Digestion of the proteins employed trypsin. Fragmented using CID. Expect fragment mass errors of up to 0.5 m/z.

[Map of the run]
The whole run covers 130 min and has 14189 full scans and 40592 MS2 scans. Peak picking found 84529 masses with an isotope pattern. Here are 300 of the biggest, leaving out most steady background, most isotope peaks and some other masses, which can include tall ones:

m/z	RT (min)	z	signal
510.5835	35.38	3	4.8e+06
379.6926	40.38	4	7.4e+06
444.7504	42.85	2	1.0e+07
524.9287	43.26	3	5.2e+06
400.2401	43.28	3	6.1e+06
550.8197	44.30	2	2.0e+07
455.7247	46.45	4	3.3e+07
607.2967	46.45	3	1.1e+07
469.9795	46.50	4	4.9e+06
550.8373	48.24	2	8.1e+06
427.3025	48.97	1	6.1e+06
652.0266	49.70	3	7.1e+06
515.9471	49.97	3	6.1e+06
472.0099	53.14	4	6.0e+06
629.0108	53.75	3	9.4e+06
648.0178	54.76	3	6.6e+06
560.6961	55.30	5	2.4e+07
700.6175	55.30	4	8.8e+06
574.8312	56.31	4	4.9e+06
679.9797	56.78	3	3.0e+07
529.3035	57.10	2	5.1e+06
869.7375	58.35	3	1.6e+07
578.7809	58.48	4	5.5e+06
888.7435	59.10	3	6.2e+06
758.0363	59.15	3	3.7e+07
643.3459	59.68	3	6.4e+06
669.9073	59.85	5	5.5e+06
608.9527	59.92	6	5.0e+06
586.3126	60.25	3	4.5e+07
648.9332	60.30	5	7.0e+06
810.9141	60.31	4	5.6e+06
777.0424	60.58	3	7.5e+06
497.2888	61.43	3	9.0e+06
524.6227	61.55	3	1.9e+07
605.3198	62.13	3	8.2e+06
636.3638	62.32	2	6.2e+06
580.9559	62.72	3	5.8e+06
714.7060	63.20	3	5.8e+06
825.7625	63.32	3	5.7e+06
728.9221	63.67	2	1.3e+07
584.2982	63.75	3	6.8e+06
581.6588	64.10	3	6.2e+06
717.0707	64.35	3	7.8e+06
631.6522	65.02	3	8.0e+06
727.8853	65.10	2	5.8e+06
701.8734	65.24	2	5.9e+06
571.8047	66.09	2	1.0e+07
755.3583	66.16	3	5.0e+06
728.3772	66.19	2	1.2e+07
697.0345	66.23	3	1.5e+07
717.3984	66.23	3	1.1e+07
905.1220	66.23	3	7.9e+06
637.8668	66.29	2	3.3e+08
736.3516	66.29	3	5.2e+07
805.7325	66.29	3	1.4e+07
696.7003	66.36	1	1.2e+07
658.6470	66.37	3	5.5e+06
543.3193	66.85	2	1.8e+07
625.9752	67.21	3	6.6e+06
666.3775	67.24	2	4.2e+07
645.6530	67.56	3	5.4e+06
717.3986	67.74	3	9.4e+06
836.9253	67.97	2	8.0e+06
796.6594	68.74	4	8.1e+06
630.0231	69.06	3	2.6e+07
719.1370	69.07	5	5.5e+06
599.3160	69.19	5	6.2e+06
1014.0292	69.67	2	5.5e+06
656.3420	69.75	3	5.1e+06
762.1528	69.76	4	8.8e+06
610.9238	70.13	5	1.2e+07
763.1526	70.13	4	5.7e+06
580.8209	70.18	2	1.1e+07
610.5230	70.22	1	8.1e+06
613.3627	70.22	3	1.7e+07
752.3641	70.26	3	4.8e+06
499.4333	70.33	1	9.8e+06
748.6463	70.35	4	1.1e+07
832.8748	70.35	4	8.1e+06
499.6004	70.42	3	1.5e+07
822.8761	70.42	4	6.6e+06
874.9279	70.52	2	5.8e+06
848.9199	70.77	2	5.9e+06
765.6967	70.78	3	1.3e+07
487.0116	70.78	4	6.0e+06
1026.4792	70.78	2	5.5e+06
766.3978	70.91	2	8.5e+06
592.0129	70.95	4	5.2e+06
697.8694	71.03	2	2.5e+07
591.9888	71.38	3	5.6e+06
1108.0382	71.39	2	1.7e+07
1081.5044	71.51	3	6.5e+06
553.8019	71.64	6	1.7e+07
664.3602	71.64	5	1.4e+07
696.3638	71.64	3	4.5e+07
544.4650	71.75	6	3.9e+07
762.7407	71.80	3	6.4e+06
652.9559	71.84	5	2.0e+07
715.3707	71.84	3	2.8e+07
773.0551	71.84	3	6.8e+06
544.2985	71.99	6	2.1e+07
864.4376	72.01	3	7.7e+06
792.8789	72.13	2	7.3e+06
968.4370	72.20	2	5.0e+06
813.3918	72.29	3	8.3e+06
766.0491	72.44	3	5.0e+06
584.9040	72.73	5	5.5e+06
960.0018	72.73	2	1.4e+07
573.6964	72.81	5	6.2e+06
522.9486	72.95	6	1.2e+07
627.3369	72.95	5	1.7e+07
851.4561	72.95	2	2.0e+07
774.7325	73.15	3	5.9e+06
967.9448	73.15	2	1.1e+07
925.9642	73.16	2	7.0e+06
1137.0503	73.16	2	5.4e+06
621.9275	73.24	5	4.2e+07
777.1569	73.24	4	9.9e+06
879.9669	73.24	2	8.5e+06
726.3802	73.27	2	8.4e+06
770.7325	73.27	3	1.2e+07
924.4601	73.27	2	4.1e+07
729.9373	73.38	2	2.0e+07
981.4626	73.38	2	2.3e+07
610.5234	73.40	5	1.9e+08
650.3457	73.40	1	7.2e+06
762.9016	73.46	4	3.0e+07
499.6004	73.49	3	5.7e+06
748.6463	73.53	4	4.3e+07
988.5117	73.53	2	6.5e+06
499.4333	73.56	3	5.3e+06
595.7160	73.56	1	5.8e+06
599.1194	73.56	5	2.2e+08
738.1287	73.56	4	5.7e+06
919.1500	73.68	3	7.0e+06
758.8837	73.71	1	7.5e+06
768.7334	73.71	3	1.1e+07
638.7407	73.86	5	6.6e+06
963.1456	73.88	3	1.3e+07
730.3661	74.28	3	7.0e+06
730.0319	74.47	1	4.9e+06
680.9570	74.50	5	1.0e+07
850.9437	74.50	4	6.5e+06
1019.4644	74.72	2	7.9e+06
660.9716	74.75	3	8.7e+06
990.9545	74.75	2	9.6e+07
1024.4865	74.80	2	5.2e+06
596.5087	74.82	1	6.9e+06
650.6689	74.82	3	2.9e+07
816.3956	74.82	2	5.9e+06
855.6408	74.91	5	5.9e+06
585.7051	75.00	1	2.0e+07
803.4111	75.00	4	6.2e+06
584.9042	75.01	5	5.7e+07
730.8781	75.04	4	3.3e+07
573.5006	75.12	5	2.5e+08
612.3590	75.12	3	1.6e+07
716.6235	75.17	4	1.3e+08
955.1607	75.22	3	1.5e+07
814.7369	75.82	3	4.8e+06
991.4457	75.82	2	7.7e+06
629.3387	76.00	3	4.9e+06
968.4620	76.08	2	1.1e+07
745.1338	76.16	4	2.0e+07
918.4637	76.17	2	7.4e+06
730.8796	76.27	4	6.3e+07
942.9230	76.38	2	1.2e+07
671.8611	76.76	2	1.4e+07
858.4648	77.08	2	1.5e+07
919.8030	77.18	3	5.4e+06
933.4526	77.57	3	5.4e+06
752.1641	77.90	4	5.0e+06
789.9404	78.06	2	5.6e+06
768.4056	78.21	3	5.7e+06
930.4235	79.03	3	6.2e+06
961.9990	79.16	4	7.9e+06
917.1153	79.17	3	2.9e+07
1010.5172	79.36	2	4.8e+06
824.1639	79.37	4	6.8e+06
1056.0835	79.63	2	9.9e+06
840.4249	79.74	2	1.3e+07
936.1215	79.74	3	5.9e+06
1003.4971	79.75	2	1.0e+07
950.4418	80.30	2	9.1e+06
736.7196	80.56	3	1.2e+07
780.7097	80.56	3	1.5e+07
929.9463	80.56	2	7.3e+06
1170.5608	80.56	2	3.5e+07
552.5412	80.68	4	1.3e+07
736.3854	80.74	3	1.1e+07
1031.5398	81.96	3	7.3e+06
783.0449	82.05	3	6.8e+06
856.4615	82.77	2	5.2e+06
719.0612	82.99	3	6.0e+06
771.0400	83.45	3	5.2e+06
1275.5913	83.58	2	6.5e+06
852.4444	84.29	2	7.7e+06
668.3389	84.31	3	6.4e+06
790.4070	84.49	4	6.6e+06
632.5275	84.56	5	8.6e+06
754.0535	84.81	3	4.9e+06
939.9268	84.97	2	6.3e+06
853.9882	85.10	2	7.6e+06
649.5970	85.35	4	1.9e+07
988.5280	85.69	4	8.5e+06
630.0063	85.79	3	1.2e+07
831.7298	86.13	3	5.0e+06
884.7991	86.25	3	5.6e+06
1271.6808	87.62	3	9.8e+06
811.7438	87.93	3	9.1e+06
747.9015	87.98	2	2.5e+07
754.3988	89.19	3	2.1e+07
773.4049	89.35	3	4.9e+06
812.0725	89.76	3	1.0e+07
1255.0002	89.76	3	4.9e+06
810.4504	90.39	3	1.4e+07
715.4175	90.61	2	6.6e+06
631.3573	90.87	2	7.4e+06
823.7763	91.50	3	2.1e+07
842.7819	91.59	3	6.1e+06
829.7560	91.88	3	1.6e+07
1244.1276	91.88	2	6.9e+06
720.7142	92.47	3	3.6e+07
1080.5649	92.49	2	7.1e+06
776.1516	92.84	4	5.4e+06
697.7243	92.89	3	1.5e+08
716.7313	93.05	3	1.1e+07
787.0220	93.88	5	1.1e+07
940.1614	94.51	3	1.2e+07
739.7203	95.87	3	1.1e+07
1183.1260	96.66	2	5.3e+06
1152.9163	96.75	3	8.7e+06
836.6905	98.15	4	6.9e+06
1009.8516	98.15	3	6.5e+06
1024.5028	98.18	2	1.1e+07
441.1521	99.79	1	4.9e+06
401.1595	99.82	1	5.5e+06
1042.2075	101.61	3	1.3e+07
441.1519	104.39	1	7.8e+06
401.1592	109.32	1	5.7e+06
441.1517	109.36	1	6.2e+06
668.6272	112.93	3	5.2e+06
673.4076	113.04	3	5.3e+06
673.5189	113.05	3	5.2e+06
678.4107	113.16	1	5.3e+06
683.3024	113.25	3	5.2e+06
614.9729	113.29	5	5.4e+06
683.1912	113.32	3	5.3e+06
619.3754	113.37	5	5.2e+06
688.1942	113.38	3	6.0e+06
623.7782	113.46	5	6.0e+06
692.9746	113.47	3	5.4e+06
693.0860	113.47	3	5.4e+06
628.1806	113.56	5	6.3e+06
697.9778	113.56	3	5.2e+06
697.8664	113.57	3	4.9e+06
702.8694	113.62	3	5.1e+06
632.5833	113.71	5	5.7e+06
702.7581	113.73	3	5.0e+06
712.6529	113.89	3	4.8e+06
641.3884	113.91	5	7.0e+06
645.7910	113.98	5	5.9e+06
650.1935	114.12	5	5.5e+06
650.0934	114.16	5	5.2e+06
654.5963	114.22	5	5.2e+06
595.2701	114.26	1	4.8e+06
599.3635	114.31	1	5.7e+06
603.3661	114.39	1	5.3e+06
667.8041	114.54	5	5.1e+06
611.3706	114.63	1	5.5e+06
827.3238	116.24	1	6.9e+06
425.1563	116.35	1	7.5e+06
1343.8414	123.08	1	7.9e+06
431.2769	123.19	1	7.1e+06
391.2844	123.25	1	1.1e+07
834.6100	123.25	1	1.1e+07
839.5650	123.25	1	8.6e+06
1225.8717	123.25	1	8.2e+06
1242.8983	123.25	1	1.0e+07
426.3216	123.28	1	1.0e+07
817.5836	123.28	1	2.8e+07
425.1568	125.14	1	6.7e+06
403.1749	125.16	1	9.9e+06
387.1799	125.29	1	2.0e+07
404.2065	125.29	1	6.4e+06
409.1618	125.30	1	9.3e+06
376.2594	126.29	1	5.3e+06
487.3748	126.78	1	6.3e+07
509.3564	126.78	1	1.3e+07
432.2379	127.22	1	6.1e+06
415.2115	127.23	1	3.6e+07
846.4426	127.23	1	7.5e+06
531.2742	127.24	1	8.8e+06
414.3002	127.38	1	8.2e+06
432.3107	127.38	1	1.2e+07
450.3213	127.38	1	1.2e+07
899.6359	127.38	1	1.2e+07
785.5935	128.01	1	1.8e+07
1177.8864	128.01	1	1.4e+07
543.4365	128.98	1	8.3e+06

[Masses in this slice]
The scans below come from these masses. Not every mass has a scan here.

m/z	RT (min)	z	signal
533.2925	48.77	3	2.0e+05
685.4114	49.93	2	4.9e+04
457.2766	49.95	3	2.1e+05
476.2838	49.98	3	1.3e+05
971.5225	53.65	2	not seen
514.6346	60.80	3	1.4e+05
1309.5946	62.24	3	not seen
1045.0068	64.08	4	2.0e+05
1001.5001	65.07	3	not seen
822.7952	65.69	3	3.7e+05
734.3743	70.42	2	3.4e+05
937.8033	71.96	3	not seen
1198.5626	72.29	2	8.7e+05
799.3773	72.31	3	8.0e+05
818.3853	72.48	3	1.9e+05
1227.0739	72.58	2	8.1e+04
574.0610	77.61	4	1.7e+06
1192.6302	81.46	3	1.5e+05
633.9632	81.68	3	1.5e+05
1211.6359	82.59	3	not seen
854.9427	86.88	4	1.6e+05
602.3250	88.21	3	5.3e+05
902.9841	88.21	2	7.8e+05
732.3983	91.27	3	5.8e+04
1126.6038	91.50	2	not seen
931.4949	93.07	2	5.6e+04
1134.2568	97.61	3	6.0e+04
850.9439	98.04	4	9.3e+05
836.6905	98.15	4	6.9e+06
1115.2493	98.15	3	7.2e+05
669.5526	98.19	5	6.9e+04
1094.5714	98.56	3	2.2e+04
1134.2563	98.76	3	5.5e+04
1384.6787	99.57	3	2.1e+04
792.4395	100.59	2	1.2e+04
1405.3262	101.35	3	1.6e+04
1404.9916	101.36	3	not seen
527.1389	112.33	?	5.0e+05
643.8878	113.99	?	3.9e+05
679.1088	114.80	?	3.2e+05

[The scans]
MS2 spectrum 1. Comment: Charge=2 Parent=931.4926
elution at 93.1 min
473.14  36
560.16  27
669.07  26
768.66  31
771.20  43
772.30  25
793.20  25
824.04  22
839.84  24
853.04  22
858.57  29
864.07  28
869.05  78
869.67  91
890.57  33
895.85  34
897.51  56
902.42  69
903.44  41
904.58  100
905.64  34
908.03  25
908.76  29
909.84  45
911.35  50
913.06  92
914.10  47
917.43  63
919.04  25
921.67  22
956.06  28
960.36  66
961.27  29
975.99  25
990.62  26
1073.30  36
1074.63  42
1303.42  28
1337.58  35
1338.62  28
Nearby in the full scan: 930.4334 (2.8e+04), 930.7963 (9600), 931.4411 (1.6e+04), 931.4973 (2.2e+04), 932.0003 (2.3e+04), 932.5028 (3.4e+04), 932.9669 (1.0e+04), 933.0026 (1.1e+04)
Peaks accounted for:
y4: 473.14
y5: 560.16
b6-H2O: 771.20
b6-H2O M+1: 772.30
b7: 902.42
y9: 960.36
y9 M+1: 961.27
y10: 1073.30
Best match: [Carbamidomethyl]-FALITWIGEDVSGLQR (very low, 35%)

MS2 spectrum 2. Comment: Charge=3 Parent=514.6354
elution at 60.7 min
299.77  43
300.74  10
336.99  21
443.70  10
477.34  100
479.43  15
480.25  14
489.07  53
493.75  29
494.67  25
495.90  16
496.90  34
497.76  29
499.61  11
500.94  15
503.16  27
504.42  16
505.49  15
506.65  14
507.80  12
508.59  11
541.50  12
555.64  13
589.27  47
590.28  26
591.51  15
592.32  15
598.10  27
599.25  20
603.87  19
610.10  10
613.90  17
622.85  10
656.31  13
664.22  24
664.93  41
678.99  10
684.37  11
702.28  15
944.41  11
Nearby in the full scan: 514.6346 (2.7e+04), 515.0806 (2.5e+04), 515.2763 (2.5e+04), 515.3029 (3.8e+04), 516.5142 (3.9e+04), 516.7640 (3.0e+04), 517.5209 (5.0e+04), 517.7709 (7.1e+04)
Peaks accounted for:
y5++: 299.77
y11+++: 443.70
y8++: 477.34
b4: 589.27
y5: 598.10
y11++: 664.93
b11++ or b5-H2O: 684.37
b5: 702.28
b7: 944.41
Best match: [Carbamidomethyl]-RFLDLLEPLGRR (fairly high, 85%)

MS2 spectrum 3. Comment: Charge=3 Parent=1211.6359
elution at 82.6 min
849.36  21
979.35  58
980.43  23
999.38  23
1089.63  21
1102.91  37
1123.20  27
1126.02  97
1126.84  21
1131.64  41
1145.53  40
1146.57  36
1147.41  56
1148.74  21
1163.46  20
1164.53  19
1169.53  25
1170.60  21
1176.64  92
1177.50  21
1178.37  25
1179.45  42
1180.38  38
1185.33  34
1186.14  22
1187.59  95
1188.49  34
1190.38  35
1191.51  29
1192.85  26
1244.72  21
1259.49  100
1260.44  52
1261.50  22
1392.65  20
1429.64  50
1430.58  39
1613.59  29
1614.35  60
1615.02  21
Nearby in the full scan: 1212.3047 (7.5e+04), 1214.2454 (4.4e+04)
Peaks accounted for:
y8: 849.36
b8: 979.35
b8 M+1: 980.43
b21++: 1102.91
y11: 1145.53
y11 M+1: 1146.57
b10: 1147.41
y23-H2O++: 1148.74
b23++: 1187.59
b24++: 1244.72
y12: 1259.49
y12 M+1: 1260.44
b27++: 1392.65
y14: 1429.64
y14 M+1: 1430.58
b32++: 1613.59
Best match: [Carbamidomethyl]-FAAEEFKVPAATSAIITNDGIGINPAQTAGNVFLK (very low, 20%); FAAEE[Carbamidomethyl]FKVPAATSAIITNDGIGINPAQTAGNVFLK (very low, 5%); FAAE[Carbamidomethyl]EFKVPAATSAIITNDGIGINPAQTAGNVFLK (very low, 5%); FAAEEFKVPAATSAIITND[Carbamidomethyl]GIGINPAQTAGNVFLK (very low, 5%)
The peaks do not settle the modification site.

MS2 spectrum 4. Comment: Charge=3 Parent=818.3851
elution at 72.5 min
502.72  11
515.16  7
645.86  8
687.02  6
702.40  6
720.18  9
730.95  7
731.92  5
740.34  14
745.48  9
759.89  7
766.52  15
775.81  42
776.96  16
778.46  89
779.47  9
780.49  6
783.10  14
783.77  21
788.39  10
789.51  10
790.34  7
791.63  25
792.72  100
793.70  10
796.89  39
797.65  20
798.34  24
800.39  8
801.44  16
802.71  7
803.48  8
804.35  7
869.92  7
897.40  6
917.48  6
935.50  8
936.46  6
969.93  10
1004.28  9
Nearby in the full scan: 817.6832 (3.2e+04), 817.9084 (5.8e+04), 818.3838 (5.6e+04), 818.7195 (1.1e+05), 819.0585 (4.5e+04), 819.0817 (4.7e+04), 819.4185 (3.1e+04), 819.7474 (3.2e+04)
Peaks accounted for:
y9++: 502.72
b4: 515.16
y12++: 645.86
y13++: 702.40
y14++: 759.89
y16++: 869.92
b8: 935.50
b8 M+1: 936.46
y18++: 969.93
y9: 1004.28
Best match: [Carbamidomethyl]-AC[Carbamidomethyl]LISLGYDIGNDPQGEAEFAR (very low, 35%)

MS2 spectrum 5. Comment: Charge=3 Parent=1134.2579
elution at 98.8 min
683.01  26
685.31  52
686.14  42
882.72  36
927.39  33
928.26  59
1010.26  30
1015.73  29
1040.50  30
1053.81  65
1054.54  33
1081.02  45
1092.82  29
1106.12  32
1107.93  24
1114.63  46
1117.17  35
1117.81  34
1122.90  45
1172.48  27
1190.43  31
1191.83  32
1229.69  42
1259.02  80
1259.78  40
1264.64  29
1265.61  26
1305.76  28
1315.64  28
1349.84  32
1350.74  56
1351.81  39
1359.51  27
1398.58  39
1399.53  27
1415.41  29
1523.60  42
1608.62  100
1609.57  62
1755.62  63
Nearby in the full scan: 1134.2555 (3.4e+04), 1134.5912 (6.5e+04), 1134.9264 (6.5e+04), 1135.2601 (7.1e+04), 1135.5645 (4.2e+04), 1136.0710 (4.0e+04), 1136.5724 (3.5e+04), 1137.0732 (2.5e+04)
Peaks accounted for:
y7: 685.31
y9: 927.39
y19++: 1010.26
y28+++: 1015.73
y10: 1040.50
b21-H2O++ or b21-NH3++: 1172.48
y22++: 1190.43
y23++: 1259.02
y12: 1264.64
y12 M+1: 1265.61
y24++: 1315.64
b24-H2O++: 1349.84
y25++: 1350.74
y26++: 1415.41
Best match: [Carbamidomethyl]-EGISQEALHTQMLTAVQEISHLIEPLASAAR (very low, 35%)

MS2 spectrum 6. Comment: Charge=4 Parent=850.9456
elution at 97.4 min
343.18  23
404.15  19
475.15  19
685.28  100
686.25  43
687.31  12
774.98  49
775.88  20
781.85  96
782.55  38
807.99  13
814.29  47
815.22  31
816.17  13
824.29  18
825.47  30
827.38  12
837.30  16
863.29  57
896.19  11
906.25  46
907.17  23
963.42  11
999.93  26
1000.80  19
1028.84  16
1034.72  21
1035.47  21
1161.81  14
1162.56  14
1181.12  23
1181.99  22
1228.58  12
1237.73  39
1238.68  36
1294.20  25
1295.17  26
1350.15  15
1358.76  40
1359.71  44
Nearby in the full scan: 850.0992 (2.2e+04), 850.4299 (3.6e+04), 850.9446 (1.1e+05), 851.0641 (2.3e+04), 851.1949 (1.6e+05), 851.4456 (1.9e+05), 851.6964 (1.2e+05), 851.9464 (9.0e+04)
Peaks accounted for: none made
Best match: unidentified

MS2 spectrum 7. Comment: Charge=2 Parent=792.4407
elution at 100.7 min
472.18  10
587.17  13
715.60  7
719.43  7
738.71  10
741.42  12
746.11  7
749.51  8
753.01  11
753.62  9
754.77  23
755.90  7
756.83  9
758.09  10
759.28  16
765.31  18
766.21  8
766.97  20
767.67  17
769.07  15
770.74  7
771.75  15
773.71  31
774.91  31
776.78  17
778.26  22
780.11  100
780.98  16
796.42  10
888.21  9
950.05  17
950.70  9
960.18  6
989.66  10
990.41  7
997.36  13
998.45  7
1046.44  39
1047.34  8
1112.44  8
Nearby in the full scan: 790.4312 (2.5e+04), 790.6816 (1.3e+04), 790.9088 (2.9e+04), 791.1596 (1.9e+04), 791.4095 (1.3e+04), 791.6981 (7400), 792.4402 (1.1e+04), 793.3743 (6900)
Peaks accounted for:
y4: 472.18
y5: 587.17
y8: 888.21
b9: 997.36
b9 M+1: 998.45
b10: 1112.44
Best match: [Carbamidomethyl]-DLAILLGMLDPVEK (very low, 35%)

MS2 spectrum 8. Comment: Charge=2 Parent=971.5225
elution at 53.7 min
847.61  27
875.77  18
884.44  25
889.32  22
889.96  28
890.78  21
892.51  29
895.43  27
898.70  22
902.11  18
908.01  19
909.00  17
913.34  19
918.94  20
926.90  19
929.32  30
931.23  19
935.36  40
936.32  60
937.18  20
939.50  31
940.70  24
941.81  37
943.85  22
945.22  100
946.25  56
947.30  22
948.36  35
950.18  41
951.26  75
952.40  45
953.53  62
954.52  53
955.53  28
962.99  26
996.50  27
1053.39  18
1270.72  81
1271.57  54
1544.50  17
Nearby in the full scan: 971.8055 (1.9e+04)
Peaks accounted for: none made
Best match: not identified

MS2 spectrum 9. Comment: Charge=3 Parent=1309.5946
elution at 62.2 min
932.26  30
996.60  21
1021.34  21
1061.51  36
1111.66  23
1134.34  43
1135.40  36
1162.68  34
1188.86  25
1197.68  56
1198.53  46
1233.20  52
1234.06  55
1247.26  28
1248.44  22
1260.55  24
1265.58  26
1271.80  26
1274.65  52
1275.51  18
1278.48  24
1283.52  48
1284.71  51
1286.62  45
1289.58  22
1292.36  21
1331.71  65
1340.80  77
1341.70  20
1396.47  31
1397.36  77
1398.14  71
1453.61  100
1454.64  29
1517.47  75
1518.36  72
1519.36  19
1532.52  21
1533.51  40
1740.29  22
Peaks accounted for:
y9: 1021.34
b17++: 1061.51
y10: 1134.34
y10 M+1: 1135.40
b19++: 1162.68
b21++: 1234.06
b33+++: 1265.58
b23++: 1340.80
b24++: 1397.36
b25++: 1453.61
y14: 1532.52
b30++: 1740.29
Best match: RAAC[Carbamidomethyl]EQLHQQQQQ[Deamidated]QQEETTAATLLLQGEEEGEED (very low, 10%); RAAC[Carbamidomethyl]EQLHQQQQ[Deamidated]QQQEETTAATLLLQGEEEGEED (very low, 10%); RAAC[Carbamidomethyl]EQLHQQQQQQ[Deamidated]QEETTAATLLLQGEEEGEED (very low, 10%); RAAC[Carbamidomethyl]EQLHQQ[Deamidated]QQQQQEETTAATLLLQGEEEGEED (very low, 10%)
The peaks do not settle the modification site.

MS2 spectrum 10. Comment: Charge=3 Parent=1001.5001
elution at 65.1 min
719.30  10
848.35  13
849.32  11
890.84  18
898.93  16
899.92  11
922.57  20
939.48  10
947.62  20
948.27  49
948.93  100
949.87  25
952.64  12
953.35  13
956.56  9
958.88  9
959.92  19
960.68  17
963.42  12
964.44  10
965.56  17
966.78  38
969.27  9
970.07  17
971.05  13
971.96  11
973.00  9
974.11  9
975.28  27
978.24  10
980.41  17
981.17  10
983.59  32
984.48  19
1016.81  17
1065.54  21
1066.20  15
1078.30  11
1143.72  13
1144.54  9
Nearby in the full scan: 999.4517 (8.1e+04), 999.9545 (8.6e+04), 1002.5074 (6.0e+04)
Peaks accounted for:
y6: 719.30
y7: 848.35
y8: 947.62
y20++: 1065.54
b22++: 1078.30
y22++: 1143.72
Best match: AQAAYLVGVSDPNSQAGQQGLVEPTQFAR (fairly high, 85%)

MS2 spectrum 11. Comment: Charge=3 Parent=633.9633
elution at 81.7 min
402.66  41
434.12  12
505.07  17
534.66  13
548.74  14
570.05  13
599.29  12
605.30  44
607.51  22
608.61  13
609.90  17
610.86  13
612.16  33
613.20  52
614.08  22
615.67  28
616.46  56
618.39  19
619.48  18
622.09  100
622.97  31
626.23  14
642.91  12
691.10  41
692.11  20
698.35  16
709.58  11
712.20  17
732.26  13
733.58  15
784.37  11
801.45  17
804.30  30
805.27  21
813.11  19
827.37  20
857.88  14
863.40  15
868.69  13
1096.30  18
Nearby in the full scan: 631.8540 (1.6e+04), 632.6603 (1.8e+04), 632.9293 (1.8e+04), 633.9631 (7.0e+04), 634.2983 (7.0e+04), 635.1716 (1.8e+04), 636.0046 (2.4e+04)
Peaks accounted for:
y6++: 402.66
y3: 434.12
y4: 505.07
b11++: 548.74
b12++: 605.30
y5: 691.10
y5 M+1: 692.11
b13++: 698.35
b14++: 733.58
b15++: 784.37
y6: 804.30
y14++: 813.11
y15++: 863.40
b11: 1096.30
Best match: SSTTN[Deamidated]GFDDGIIWATWK (low, 60%)

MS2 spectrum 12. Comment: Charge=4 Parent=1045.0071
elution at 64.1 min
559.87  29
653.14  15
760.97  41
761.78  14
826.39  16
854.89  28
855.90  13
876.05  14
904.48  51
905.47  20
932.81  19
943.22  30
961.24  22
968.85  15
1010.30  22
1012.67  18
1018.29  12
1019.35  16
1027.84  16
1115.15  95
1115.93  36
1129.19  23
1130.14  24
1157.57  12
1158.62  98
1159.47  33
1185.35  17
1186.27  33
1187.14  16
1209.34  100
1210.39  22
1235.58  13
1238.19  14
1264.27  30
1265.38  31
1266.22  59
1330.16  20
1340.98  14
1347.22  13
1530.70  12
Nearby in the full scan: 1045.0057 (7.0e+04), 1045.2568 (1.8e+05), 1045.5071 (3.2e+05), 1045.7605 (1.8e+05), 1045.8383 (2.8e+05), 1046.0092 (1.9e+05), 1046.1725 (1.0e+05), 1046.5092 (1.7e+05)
Peaks accounted for:
b10++: 559.87
b12++: 653.14
b14++: 760.97
b15++: 826.39
b16++: 854.89
b17++ or b25+++: 904.48
b18++: 961.24
y19++: 1129.19
y30+++: 1157.57
y21++: 1235.58
y27++: 1530.70
Best match: [Carbamidomethyl]-RPPDAGGC[Carbamidomethyl]LHADTDMGVLC[Carbamidomethyl]PTGC[Carbamidomethyl]TLQQTLLNQERPIK (very low, 15%); RPPDAGGC[Carbamidomethyl]LH[Carbamidomethyl]ADTDMGVLC[Carbamidomethyl]PTGC[Carbamidomethyl]TLQQTLLNQERPIK (very low, 15%); RPPD[Carbamidomethyl]AGGC[Carbamidomethyl]LHADTDMGVLC[Carbamidomethyl]PTGC[Carbamidomethyl]TLQQTLLNQERPIK (very low, 5%)
The peaks do not settle the modification site.

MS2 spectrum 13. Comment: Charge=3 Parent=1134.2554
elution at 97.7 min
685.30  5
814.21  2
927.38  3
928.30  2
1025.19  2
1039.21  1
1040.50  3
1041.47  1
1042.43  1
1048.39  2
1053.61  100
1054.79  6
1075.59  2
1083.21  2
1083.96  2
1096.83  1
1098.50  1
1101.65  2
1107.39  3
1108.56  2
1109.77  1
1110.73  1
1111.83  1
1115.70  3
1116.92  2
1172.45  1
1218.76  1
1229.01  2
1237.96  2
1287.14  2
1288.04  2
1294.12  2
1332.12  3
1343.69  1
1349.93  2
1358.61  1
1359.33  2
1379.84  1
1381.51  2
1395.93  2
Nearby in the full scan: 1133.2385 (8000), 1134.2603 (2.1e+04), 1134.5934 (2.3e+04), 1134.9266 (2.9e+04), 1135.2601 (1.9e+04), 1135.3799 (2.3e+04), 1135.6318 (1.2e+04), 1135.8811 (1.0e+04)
Peaks accounted for:
y7: 685.30
y9: 927.38
y9 M+1: 928.30
y23++: 1287.14
b23++: 1294.12
Best match: EGISQEALHTQMLTAVQEISH[Carbamidomethyl]LIEPLASAAR (very low, 15%); EGISQEALH[Carbamidomethyl]TQMLTAVQEISHLIEPLASAAR (very low, 10%); EGISQEALHTQM[Carbamidomethyl]LTAVQEISHLIEPLASAAR (very low, 5%)
The peaks do not settle the modification site.

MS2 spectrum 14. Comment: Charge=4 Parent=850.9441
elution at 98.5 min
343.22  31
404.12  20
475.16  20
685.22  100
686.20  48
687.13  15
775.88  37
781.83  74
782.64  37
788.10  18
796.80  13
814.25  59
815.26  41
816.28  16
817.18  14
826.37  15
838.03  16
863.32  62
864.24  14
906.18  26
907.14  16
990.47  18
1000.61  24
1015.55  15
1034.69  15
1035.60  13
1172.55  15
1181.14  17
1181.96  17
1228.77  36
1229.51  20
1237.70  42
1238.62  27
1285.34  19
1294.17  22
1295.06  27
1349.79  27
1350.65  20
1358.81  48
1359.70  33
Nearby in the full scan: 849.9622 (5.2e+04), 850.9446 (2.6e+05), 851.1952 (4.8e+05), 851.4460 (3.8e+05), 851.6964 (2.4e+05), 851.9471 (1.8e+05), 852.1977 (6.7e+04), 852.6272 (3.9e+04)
Peaks accounted for:
y7++: 343.22
y4: 404.12
y5: 475.16
y7: 685.22
y7 M+1: 686.20
b15-H2O++: 796.80
y8: 814.25
b23+++: 863.32
b24+++: 906.18
y28+++: 1034.69
b21-NH3++ or b21-H2O++: 1172.55
b21++: 1181.14
b22-H2O++: 1228.77
b22++: 1237.70
b23-H2O++: 1285.34
b23++: 1294.17
b24-H2O++: 1349.79
b24++: 1358.81
Best match: EGISQEALHTQMLTAVQEISH[Carbamidomethyl]LIEPLASAAR (very low, 10%); [Carbamidomethyl]-EGISQEALHTQMLTAVQEISHLIEPLASAAR (very low, 10%); EGISQEALH[Carbamidomethyl]TQMLTAVQEISHLIEPLASAAR (very low, 5%)
The peaks do not settle the modification site.

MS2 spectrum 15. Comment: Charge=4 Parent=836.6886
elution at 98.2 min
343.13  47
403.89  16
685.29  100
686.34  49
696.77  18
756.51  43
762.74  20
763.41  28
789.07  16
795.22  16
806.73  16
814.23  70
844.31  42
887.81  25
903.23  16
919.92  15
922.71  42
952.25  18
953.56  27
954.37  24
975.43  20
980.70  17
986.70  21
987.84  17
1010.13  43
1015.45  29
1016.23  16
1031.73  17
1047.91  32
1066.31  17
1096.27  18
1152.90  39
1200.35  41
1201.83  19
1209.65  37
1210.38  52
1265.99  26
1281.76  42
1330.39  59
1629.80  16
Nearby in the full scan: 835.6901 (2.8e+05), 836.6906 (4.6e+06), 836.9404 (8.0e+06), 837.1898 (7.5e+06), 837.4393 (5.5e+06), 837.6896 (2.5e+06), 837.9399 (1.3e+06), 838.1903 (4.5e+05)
Peaks accounted for:
y7++: 343.13
y7: 685.29
y7 M+1: 686.34
b22+++: 806.73
y8: 814.23
b23+++: 844.31
y17++: 903.23
b17++ or b25+++: 919.92
y18++: 953.56
y27+++: 986.70
y19++ or b28+++: 1010.13
b19-H2O++: 1031.73
b21++: 1152.90
b22-H2O++: 1200.35
b23++: 1265.99
b24++: 1330.39
Best match: EGISQEALHTQMLTAVQEISHLIEPLASAAR (fairly high, 90%)

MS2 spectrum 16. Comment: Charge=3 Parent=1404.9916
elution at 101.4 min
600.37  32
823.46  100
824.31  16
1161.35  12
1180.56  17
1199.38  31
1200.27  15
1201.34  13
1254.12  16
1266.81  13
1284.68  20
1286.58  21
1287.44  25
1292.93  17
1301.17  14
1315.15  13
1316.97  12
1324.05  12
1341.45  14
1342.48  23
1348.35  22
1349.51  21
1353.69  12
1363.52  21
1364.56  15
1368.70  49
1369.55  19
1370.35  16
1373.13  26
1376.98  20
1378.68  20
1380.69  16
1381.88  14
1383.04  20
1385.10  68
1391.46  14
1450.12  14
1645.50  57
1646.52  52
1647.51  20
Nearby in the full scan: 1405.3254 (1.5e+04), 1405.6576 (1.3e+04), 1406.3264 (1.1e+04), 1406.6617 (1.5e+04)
Peaks accounted for:
y11++: 600.37
y15++: 823.46
y21++: 1180.56
y11: 1199.38
y11 M+1: 1200.27
y22++: 1254.12
b22++: 1284.68
y12: 1286.58
b23-H2O++: 1324.05
y15: 1645.50
y15 M+1: 1646.52
Best match: LAINSDLC[Carbamidomethyl]C[Carbamidomethyl]SSQDLEFTLQC[Carbamidomethyl]LVPDFSPPIETPGFGER (low, 60%)

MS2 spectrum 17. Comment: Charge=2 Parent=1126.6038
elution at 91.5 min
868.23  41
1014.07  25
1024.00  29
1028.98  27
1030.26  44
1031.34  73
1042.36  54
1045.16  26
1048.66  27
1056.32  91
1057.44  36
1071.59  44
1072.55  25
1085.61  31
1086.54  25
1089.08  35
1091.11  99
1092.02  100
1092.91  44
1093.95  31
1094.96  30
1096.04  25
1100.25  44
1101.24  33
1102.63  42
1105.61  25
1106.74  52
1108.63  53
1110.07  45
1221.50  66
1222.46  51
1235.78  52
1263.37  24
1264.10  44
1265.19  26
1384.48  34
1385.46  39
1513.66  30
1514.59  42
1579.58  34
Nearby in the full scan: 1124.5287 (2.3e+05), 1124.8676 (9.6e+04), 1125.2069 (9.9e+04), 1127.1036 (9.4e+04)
Peaks accounted for:
b8: 868.23
b9: 1031.34
y18++: 1048.66
y10: 1221.50
y10 M+1: 1222.46
y11: 1384.48
y12: 1513.66
Best match: [Carbamidomethyl]-VPTTGIIEYPFDLQSVIFR (very low, 35%)

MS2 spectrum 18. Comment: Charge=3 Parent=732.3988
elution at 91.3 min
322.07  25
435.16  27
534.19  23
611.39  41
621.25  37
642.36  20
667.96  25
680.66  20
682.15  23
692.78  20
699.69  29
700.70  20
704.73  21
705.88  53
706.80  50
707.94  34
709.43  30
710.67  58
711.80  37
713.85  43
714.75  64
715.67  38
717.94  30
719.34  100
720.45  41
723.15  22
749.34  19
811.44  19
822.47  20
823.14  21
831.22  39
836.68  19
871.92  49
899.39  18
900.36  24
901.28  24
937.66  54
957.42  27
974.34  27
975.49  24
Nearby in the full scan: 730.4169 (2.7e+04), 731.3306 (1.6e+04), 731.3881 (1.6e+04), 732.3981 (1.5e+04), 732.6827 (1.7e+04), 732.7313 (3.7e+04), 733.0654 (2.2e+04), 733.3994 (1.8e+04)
Peaks accounted for:
y2: 322.07
y3: 435.16
y4: 534.19
y10++: 611.39
y5: 621.25
b7: 682.15
y11++: 692.78
b13-H2O++: 714.75
y6: 749.34
b8: 811.44
b15-H2O++: 822.47
b15++: 831.22
b16-H2O++: 871.92
y15++: 899.39
b17++: 937.66
b9: 974.34
Best match: VPTTGIIEYPFDLQSVIFR (high, 99%)

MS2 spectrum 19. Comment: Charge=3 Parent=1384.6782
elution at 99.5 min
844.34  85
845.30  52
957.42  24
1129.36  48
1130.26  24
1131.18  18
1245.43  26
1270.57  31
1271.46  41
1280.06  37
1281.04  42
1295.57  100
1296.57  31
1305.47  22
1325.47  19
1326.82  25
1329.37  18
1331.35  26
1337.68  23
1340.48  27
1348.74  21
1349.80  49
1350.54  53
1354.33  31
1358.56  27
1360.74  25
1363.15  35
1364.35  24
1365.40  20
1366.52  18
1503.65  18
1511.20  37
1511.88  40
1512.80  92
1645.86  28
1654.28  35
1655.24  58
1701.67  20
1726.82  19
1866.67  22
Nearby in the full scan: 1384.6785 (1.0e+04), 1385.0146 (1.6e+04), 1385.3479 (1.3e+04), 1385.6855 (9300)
Peaks accounted for:
y8: 844.34
y8 M+1: 845.30
y9: 957.42
b10: 1129.36
b10 M+1: 1130.26
y12: 1326.82
y24++: 1337.68
b24-H2O++: 1360.74
y27++: 1511.88
b29++: 1654.28
y16: 1701.67
Best match: NNIEMVEEGISTC[Carbamidomethyl]ENLQDFLLSSNSLQQLPETIGSLK selected as M+1 (low, 60%)

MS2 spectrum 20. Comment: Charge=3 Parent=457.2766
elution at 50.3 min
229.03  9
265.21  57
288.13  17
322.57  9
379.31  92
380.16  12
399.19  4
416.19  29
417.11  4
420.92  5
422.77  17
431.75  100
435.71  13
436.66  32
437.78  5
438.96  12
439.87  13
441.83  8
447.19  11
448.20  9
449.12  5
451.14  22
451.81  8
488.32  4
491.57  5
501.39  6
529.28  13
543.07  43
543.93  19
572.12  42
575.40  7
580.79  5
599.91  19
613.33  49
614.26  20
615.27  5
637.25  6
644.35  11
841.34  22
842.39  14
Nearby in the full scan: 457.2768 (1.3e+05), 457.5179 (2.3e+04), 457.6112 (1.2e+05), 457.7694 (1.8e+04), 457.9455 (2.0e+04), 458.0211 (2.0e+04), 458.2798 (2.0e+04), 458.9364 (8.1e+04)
Peaks accounted for:
y4++: 265.21
y2: 288.13
y5++: 322.57
y6++: 379.31
y3: 416.19
y3 M+1: 417.11
y7++: 436.66
y4: 529.28
b5: 613.33
b5 M+1: 614.26
y5: 644.35
b7: 841.34
b7 M+1: 842.39
Best match: RLEVDIDIKIR (high, 99%)

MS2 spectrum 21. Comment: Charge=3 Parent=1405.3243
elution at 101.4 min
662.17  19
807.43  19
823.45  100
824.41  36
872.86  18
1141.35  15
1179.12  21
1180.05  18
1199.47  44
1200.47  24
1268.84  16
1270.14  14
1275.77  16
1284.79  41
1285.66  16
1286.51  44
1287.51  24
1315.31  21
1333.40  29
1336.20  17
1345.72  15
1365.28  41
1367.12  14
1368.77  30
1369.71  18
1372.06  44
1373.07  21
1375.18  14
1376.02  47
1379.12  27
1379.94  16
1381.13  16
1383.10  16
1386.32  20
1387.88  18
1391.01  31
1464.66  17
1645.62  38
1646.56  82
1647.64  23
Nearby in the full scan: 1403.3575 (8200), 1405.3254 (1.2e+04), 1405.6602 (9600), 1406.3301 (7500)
Peaks accounted for:
y6: 662.17
y15++: 823.45
y16++: 872.86
y11: 1199.47
y11 M+1: 1200.47
b22-H2O++: 1275.77
b22++: 1284.79
y12: 1286.51
y12 M+1: 1287.51
b23++: 1333.40
y24++: 1375.18
b24++: 1391.01
b13 or b25++: 1464.66
y15: 1645.62
Best match: LAINSDLC[Carbamidomethyl]C[Carbamidomethyl]SSQDLEFTLQC[Carbamidomethyl]LVPDFSPPIETPGFGER selected as M+1 (low, 55%)

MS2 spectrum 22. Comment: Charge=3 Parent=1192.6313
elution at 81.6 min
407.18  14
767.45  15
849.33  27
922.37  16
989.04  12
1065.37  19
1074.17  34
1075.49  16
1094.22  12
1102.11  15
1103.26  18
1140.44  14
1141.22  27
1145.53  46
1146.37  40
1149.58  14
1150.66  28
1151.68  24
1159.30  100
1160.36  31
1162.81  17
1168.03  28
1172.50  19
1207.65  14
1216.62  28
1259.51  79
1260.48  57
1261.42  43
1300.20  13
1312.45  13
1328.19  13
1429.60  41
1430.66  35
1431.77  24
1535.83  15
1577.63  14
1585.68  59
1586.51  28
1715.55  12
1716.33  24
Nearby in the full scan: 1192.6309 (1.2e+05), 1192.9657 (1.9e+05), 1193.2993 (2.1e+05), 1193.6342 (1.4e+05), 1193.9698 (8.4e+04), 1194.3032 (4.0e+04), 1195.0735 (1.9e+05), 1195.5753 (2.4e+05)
Peaks accounted for:
y3: 407.18
b15++: 767.45
y8: 849.33
b8: 922.37
b19++: 989.04
b21-NH3++ or b21-H2O++: 1065.37
b21++: 1074.17
y11: 1145.53
y11 M+1: 1146.37
b23++: 1159.30
b24++: 1216.62
y12: 1259.51
y12 M+1: 1260.48
b26++: 1300.20
y27++: 1328.19
y14: 1429.60
y14 M+1: 1430.66
b31++: 1535.83
b32++: 1585.68
b34++: 1715.55
Best match: FAAEEFKVPAATSAIITNDGIGINPAQTAGNVFLK (fairly high, 90%)

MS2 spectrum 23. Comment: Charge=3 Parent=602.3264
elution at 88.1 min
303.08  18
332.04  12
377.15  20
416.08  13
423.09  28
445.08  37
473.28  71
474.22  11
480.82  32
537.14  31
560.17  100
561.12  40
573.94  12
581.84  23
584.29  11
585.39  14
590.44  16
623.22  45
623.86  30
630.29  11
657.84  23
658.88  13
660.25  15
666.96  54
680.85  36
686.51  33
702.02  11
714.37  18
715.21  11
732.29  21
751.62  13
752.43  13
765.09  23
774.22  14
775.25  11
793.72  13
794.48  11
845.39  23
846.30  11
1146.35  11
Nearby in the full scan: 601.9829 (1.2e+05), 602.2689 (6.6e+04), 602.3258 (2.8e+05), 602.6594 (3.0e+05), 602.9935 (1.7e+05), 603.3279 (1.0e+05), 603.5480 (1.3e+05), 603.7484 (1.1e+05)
Peaks accounted for:
y2: 303.08
b3: 332.04
y3: 416.08
b4: 445.08
y4: 473.28
y4 M+1: 474.22
y9++: 480.82
y10++: 537.14
y5: 560.17
y5 M+1: 561.12
b10++: 573.94
b11++: 623.22
y11++: 630.29
b12-H2O++: 657.84
b12++: 666.96
y12++: 680.85
b13-H2O++: 686.51
b6-H2O: 714.37
b6-H2O M+1: 715.21
b6: 732.29
y7: 774.22
y14++: 793.72
b7: 845.39
b7 M+1: 846.30
b10: 1146.35
Best match: FALITWIGEDVSGLQR (high, 99%)

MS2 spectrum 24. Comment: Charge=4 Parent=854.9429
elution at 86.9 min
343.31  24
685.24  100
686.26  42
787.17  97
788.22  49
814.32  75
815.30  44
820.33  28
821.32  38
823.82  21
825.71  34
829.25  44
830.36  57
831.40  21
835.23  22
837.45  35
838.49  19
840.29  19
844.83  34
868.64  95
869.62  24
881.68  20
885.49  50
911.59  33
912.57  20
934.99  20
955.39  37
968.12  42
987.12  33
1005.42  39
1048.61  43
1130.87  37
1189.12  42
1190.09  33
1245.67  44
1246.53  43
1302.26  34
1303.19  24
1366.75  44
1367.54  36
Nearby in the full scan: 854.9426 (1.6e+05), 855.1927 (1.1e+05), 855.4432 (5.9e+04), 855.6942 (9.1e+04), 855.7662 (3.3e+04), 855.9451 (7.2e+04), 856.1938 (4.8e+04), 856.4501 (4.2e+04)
Peaks accounted for: none made
Best match: unidentified

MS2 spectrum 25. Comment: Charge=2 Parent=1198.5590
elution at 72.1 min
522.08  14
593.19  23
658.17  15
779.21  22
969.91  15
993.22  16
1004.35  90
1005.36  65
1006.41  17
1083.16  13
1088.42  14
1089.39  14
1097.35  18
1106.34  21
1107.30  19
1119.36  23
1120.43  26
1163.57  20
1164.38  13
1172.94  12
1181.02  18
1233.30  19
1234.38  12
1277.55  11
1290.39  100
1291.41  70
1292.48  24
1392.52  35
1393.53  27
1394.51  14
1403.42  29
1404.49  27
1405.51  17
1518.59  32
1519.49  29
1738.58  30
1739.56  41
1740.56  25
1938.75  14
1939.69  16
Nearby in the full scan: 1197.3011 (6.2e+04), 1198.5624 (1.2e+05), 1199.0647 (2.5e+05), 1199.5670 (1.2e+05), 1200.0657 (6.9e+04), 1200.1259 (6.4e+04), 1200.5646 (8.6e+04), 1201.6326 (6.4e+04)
Peaks accounted for:
y4: 522.08
y5: 593.19
b6: 658.17
y7: 779.21
y18++: 969.91
b9: 993.22
y9: 1004.35
y9 M+1: 1005.36
y20++: 1083.16
b10-H2O: 1088.42
b10-NH3: 1089.39
b10: 1106.34
b10 M+1: 1107.30
y10: 1119.36
b11: 1163.57
b11 M+1: 1164.38
y11: 1233.30
y11 M+1: 1234.38
b12: 1277.55
y12: 1290.39
y12 M+1: 1291.41
b13: 1392.52
b13 M+1: 1393.53
y13: 1403.42
y13 M+1: 1404.49
y14: 1518.59
y14 M+1: 1519.49
y16: 1738.58
y18: 1938.75
y18 M+1: 1939.69
Best match: AC[Carbamidomethyl]LISLGYDIGNDPQGEAEFAR (high, 99%)

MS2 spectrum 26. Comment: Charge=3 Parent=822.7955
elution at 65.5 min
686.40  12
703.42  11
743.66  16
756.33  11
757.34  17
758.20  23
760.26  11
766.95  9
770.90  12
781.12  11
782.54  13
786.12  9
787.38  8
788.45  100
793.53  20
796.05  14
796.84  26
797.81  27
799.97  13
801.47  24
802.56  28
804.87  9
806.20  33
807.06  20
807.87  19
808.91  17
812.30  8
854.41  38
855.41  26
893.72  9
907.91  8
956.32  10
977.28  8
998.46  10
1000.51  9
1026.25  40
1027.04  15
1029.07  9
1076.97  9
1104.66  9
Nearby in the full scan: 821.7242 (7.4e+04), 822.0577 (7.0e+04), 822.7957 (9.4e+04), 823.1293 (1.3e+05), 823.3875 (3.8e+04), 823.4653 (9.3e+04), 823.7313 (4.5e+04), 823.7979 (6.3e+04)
Peaks accounted for:
y7 or b14++: 757.34
y15++: 796.05
y8: 854.41
y18++: 977.28
y19++: 1026.25
Best match: [Carbamidomethyl]-SGLTPLHLVSQEGHVPVADVLIK (very low, 30%)

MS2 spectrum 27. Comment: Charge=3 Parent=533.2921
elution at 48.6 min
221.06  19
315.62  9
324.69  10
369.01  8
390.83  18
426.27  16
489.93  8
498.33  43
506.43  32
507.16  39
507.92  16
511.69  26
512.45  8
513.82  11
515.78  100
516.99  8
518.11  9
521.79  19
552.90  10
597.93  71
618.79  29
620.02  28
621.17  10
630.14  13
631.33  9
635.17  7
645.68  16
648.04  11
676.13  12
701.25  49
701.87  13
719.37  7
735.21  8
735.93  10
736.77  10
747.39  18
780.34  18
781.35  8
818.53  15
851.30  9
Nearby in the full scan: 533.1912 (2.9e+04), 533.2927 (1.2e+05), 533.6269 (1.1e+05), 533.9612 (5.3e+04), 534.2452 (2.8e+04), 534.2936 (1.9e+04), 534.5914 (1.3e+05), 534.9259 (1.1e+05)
Peaks accounted for:
b5++: 324.69
y6++: 390.83
y7++: 426.27
b8++: 489.93
y4: 507.16
a6: 719.37
b6: 747.39
y6: 780.34
y6 M+1: 781.35
b7: 818.53
y7: 851.30
Best match: [Carbamidomethyl]-GRYLTVAC[Carbamidomethyl]IFRGK (very low, 30%)

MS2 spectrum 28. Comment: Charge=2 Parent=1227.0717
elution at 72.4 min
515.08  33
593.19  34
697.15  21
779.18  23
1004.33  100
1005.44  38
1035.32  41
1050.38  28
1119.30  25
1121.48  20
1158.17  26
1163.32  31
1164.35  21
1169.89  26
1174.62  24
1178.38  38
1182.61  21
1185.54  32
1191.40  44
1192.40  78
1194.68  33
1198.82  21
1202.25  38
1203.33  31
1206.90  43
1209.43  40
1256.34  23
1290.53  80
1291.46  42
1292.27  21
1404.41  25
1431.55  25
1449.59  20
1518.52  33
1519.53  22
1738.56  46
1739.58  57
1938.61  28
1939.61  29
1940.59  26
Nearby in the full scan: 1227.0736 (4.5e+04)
Peaks accounted for:
b4: 515.08
y5: 593.19
b6-H2O: 697.15
y7: 779.18
y9: 1004.33
y9 M+1: 1005.44
b9: 1050.38
y10: 1119.30
b10 or y21++: 1163.32
y12: 1290.53
y12 M+1: 1291.46
b13-H2O: 1431.55
b13: 1449.59
y14: 1518.52
y14 M+1: 1519.53
y16: 1738.56
y16 M+1: 1739.58
y18: 1938.61
y18 M+1: 1939.61
Best match: [Carbamidomethyl]-AC[Carbamidomethyl]LISLGYDIGNDPQGEAEFAR (very low, 35%)

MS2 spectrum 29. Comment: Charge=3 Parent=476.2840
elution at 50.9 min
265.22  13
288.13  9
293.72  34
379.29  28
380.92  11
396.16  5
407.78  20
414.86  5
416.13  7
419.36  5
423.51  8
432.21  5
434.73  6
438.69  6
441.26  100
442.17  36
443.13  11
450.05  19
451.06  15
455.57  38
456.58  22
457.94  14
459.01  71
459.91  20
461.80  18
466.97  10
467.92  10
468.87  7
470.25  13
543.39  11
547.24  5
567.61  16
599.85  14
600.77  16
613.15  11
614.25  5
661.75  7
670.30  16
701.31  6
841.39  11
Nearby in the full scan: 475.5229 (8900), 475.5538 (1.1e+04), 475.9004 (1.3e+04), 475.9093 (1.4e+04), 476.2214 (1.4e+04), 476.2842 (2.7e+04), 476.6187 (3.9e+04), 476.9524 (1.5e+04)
Peaks accounted for:
y4++: 265.22
y2: 288.13
y6++: 379.29
b9+++: 380.92
y3: 416.13
b7++: 450.05
b5: 670.30
Best match: [Carbamidomethyl]-RLEVDIDIKIR (very low, 25%)

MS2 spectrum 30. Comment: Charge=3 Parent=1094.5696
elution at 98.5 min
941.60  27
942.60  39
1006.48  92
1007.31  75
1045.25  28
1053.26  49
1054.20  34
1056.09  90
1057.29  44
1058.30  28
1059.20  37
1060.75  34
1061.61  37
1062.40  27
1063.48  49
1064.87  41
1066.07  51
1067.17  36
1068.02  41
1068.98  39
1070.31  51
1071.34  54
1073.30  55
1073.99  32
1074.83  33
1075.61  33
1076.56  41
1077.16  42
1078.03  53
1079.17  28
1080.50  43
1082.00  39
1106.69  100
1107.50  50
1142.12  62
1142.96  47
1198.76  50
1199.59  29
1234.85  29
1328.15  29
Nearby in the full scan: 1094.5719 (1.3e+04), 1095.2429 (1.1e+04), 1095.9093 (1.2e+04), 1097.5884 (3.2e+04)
Peaks accounted for:
y19++: 1006.48
y20++: 1056.09
y21++: 1106.69
y22++: 1142.12
y23++: 1198.76
Best match: SAVTQAADAALATVEPVAQAAEELRAETAALSR (low, 60%)

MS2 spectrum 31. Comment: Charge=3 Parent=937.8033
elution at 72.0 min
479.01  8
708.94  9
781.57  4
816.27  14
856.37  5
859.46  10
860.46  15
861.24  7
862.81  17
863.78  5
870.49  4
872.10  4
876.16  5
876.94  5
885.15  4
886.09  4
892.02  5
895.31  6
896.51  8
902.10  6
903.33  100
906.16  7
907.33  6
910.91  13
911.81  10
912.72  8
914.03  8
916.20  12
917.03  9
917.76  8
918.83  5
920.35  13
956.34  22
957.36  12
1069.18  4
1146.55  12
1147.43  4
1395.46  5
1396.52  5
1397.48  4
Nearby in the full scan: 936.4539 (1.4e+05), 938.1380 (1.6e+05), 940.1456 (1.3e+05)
Peaks accounted for:
y12++: 708.94
b13-H2O++: 781.57
y7: 859.46
b14-H2O++: 862.81
b14++: 872.10
y8: 956.34
y8 M+1: 957.36
b19-H2O++: 1146.55
b11: 1395.46
b11 M+1: 1396.52
Best match: [Carbamidomethyl]-YYLNDLDRVADPSYLPTQQDVLR (very low, 30%)

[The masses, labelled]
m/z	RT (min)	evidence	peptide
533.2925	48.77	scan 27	[Carbamidomethyl]-GRYLTVAC[Carbamidomethyl]IFRGK (only a guess)
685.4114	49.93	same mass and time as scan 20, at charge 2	RLEVDIDIKIR
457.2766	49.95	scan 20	RLEVDIDIKIR
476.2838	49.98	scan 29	[Carbamidomethyl]-RLEVDIDIKIR (only a guess)
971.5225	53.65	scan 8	unknown
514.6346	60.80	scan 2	[Carbamidomethyl]-RFLDLLEPLGRR
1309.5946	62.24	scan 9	RAAC[Carbamidomethyl]EQLHQQQQQ[Deamidated]QQEETTAATLLLQGEEEGEED (only a guess)
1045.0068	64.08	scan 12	[Carbamidomethyl]-RPPDAGGC[Carbamidomethyl]LHADTDMGVLC[Carbamidomethyl]PTGC[Carbamidomethyl]TLQQTLLNQERPIK (only a guess)
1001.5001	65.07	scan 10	AQAAYLVGVSDPNSQAGQQGLVEPTQFAR
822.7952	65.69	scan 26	[Carbamidomethyl]-SGLTPLHLVSQEGHVPVADVLIK (only a guess)
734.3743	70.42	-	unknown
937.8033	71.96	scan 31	[Carbamidomethyl]-YYLNDLDRVADPSYLPTQQDVLR (only a guess)
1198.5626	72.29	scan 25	AC[Carbamidomethyl]LISLGYDIGNDPQGEAEFAR
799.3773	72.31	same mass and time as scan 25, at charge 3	AC[Carbamidomethyl]LISLGYDIGNDPQGEAEFAR
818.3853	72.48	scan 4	[Carbamidomethyl]-AC[Carbamidomethyl]LISLGYDIGNDPQGEAEFAR (only a guess)
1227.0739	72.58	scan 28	[Carbamidomethyl]-AC[Carbamidomethyl]LISLGYDIGNDPQGEAEFAR (only a guess)
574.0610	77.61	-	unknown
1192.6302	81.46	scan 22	FAAEEFKVPAATSAIITNDGIGINPAQTAGNVFLK
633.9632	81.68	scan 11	SSTTN[Deamidated]GFDDGIIWATWK (uncertain)
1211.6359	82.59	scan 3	[Carbamidomethyl]-FAAEEFKVPAATSAIITNDGIGINPAQTAGNVFLK (only a guess)
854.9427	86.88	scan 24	unknown
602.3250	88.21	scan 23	FALITWIGEDVSGLQR
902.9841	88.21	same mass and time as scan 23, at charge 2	FALITWIGEDVSGLQR
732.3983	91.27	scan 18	VPTTGIIEYPFDLQSVIFR
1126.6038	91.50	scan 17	[Carbamidomethyl]-VPTTGIIEYPFDLQSVIFR (only a guess)
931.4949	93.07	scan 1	[Carbamidomethyl]-FALITWIGEDVSGLQR (only a guess)
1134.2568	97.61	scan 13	EGISQEALHTQMLTAVQEISH[Carbamidomethyl]LIEPLASAAR (only a guess)
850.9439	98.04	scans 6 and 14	EGISQEALHTQMLTAVQEISH[Carbamidomethyl]LIEPLASAAR (only a guess)
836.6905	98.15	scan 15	EGISQEALHTQMLTAVQEISHLIEPLASAAR
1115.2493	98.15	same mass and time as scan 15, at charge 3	EGISQEALHTQMLTAVQEISHLIEPLASAAR
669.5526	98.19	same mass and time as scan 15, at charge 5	EGISQEALHTQMLTAVQEISHLIEPLASAAR
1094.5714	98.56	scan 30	SAVTQAADAALATVEPVAQAAEELRAETAALSR (uncertain)
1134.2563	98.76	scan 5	[Carbamidomethyl]-EGISQEALHTQMLTAVQEISHLIEPLASAAR (only a guess)
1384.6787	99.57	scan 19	NNIEMVEEGISTC[Carbamidomethyl]ENLQDFLLSSNSLQQLPETIGSLK selected as M+1 (uncertain)
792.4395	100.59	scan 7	[Carbamidomethyl]-DLAILLGMLDPVEK (only a guess)
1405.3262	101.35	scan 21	LAINSDLC[Carbamidomethyl]C[Carbamidomethyl]SSQDLEFTLQC[Carbamidomethyl]LVPDFSPPIETPGFGER selected as M+1 (uncertain)
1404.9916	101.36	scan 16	LAINSDLC[Carbamidomethyl]C[Carbamidomethyl]SSQDLEFTLQC[Carbamidomethyl]LVPDFSPPIETPGFGER (uncertain)
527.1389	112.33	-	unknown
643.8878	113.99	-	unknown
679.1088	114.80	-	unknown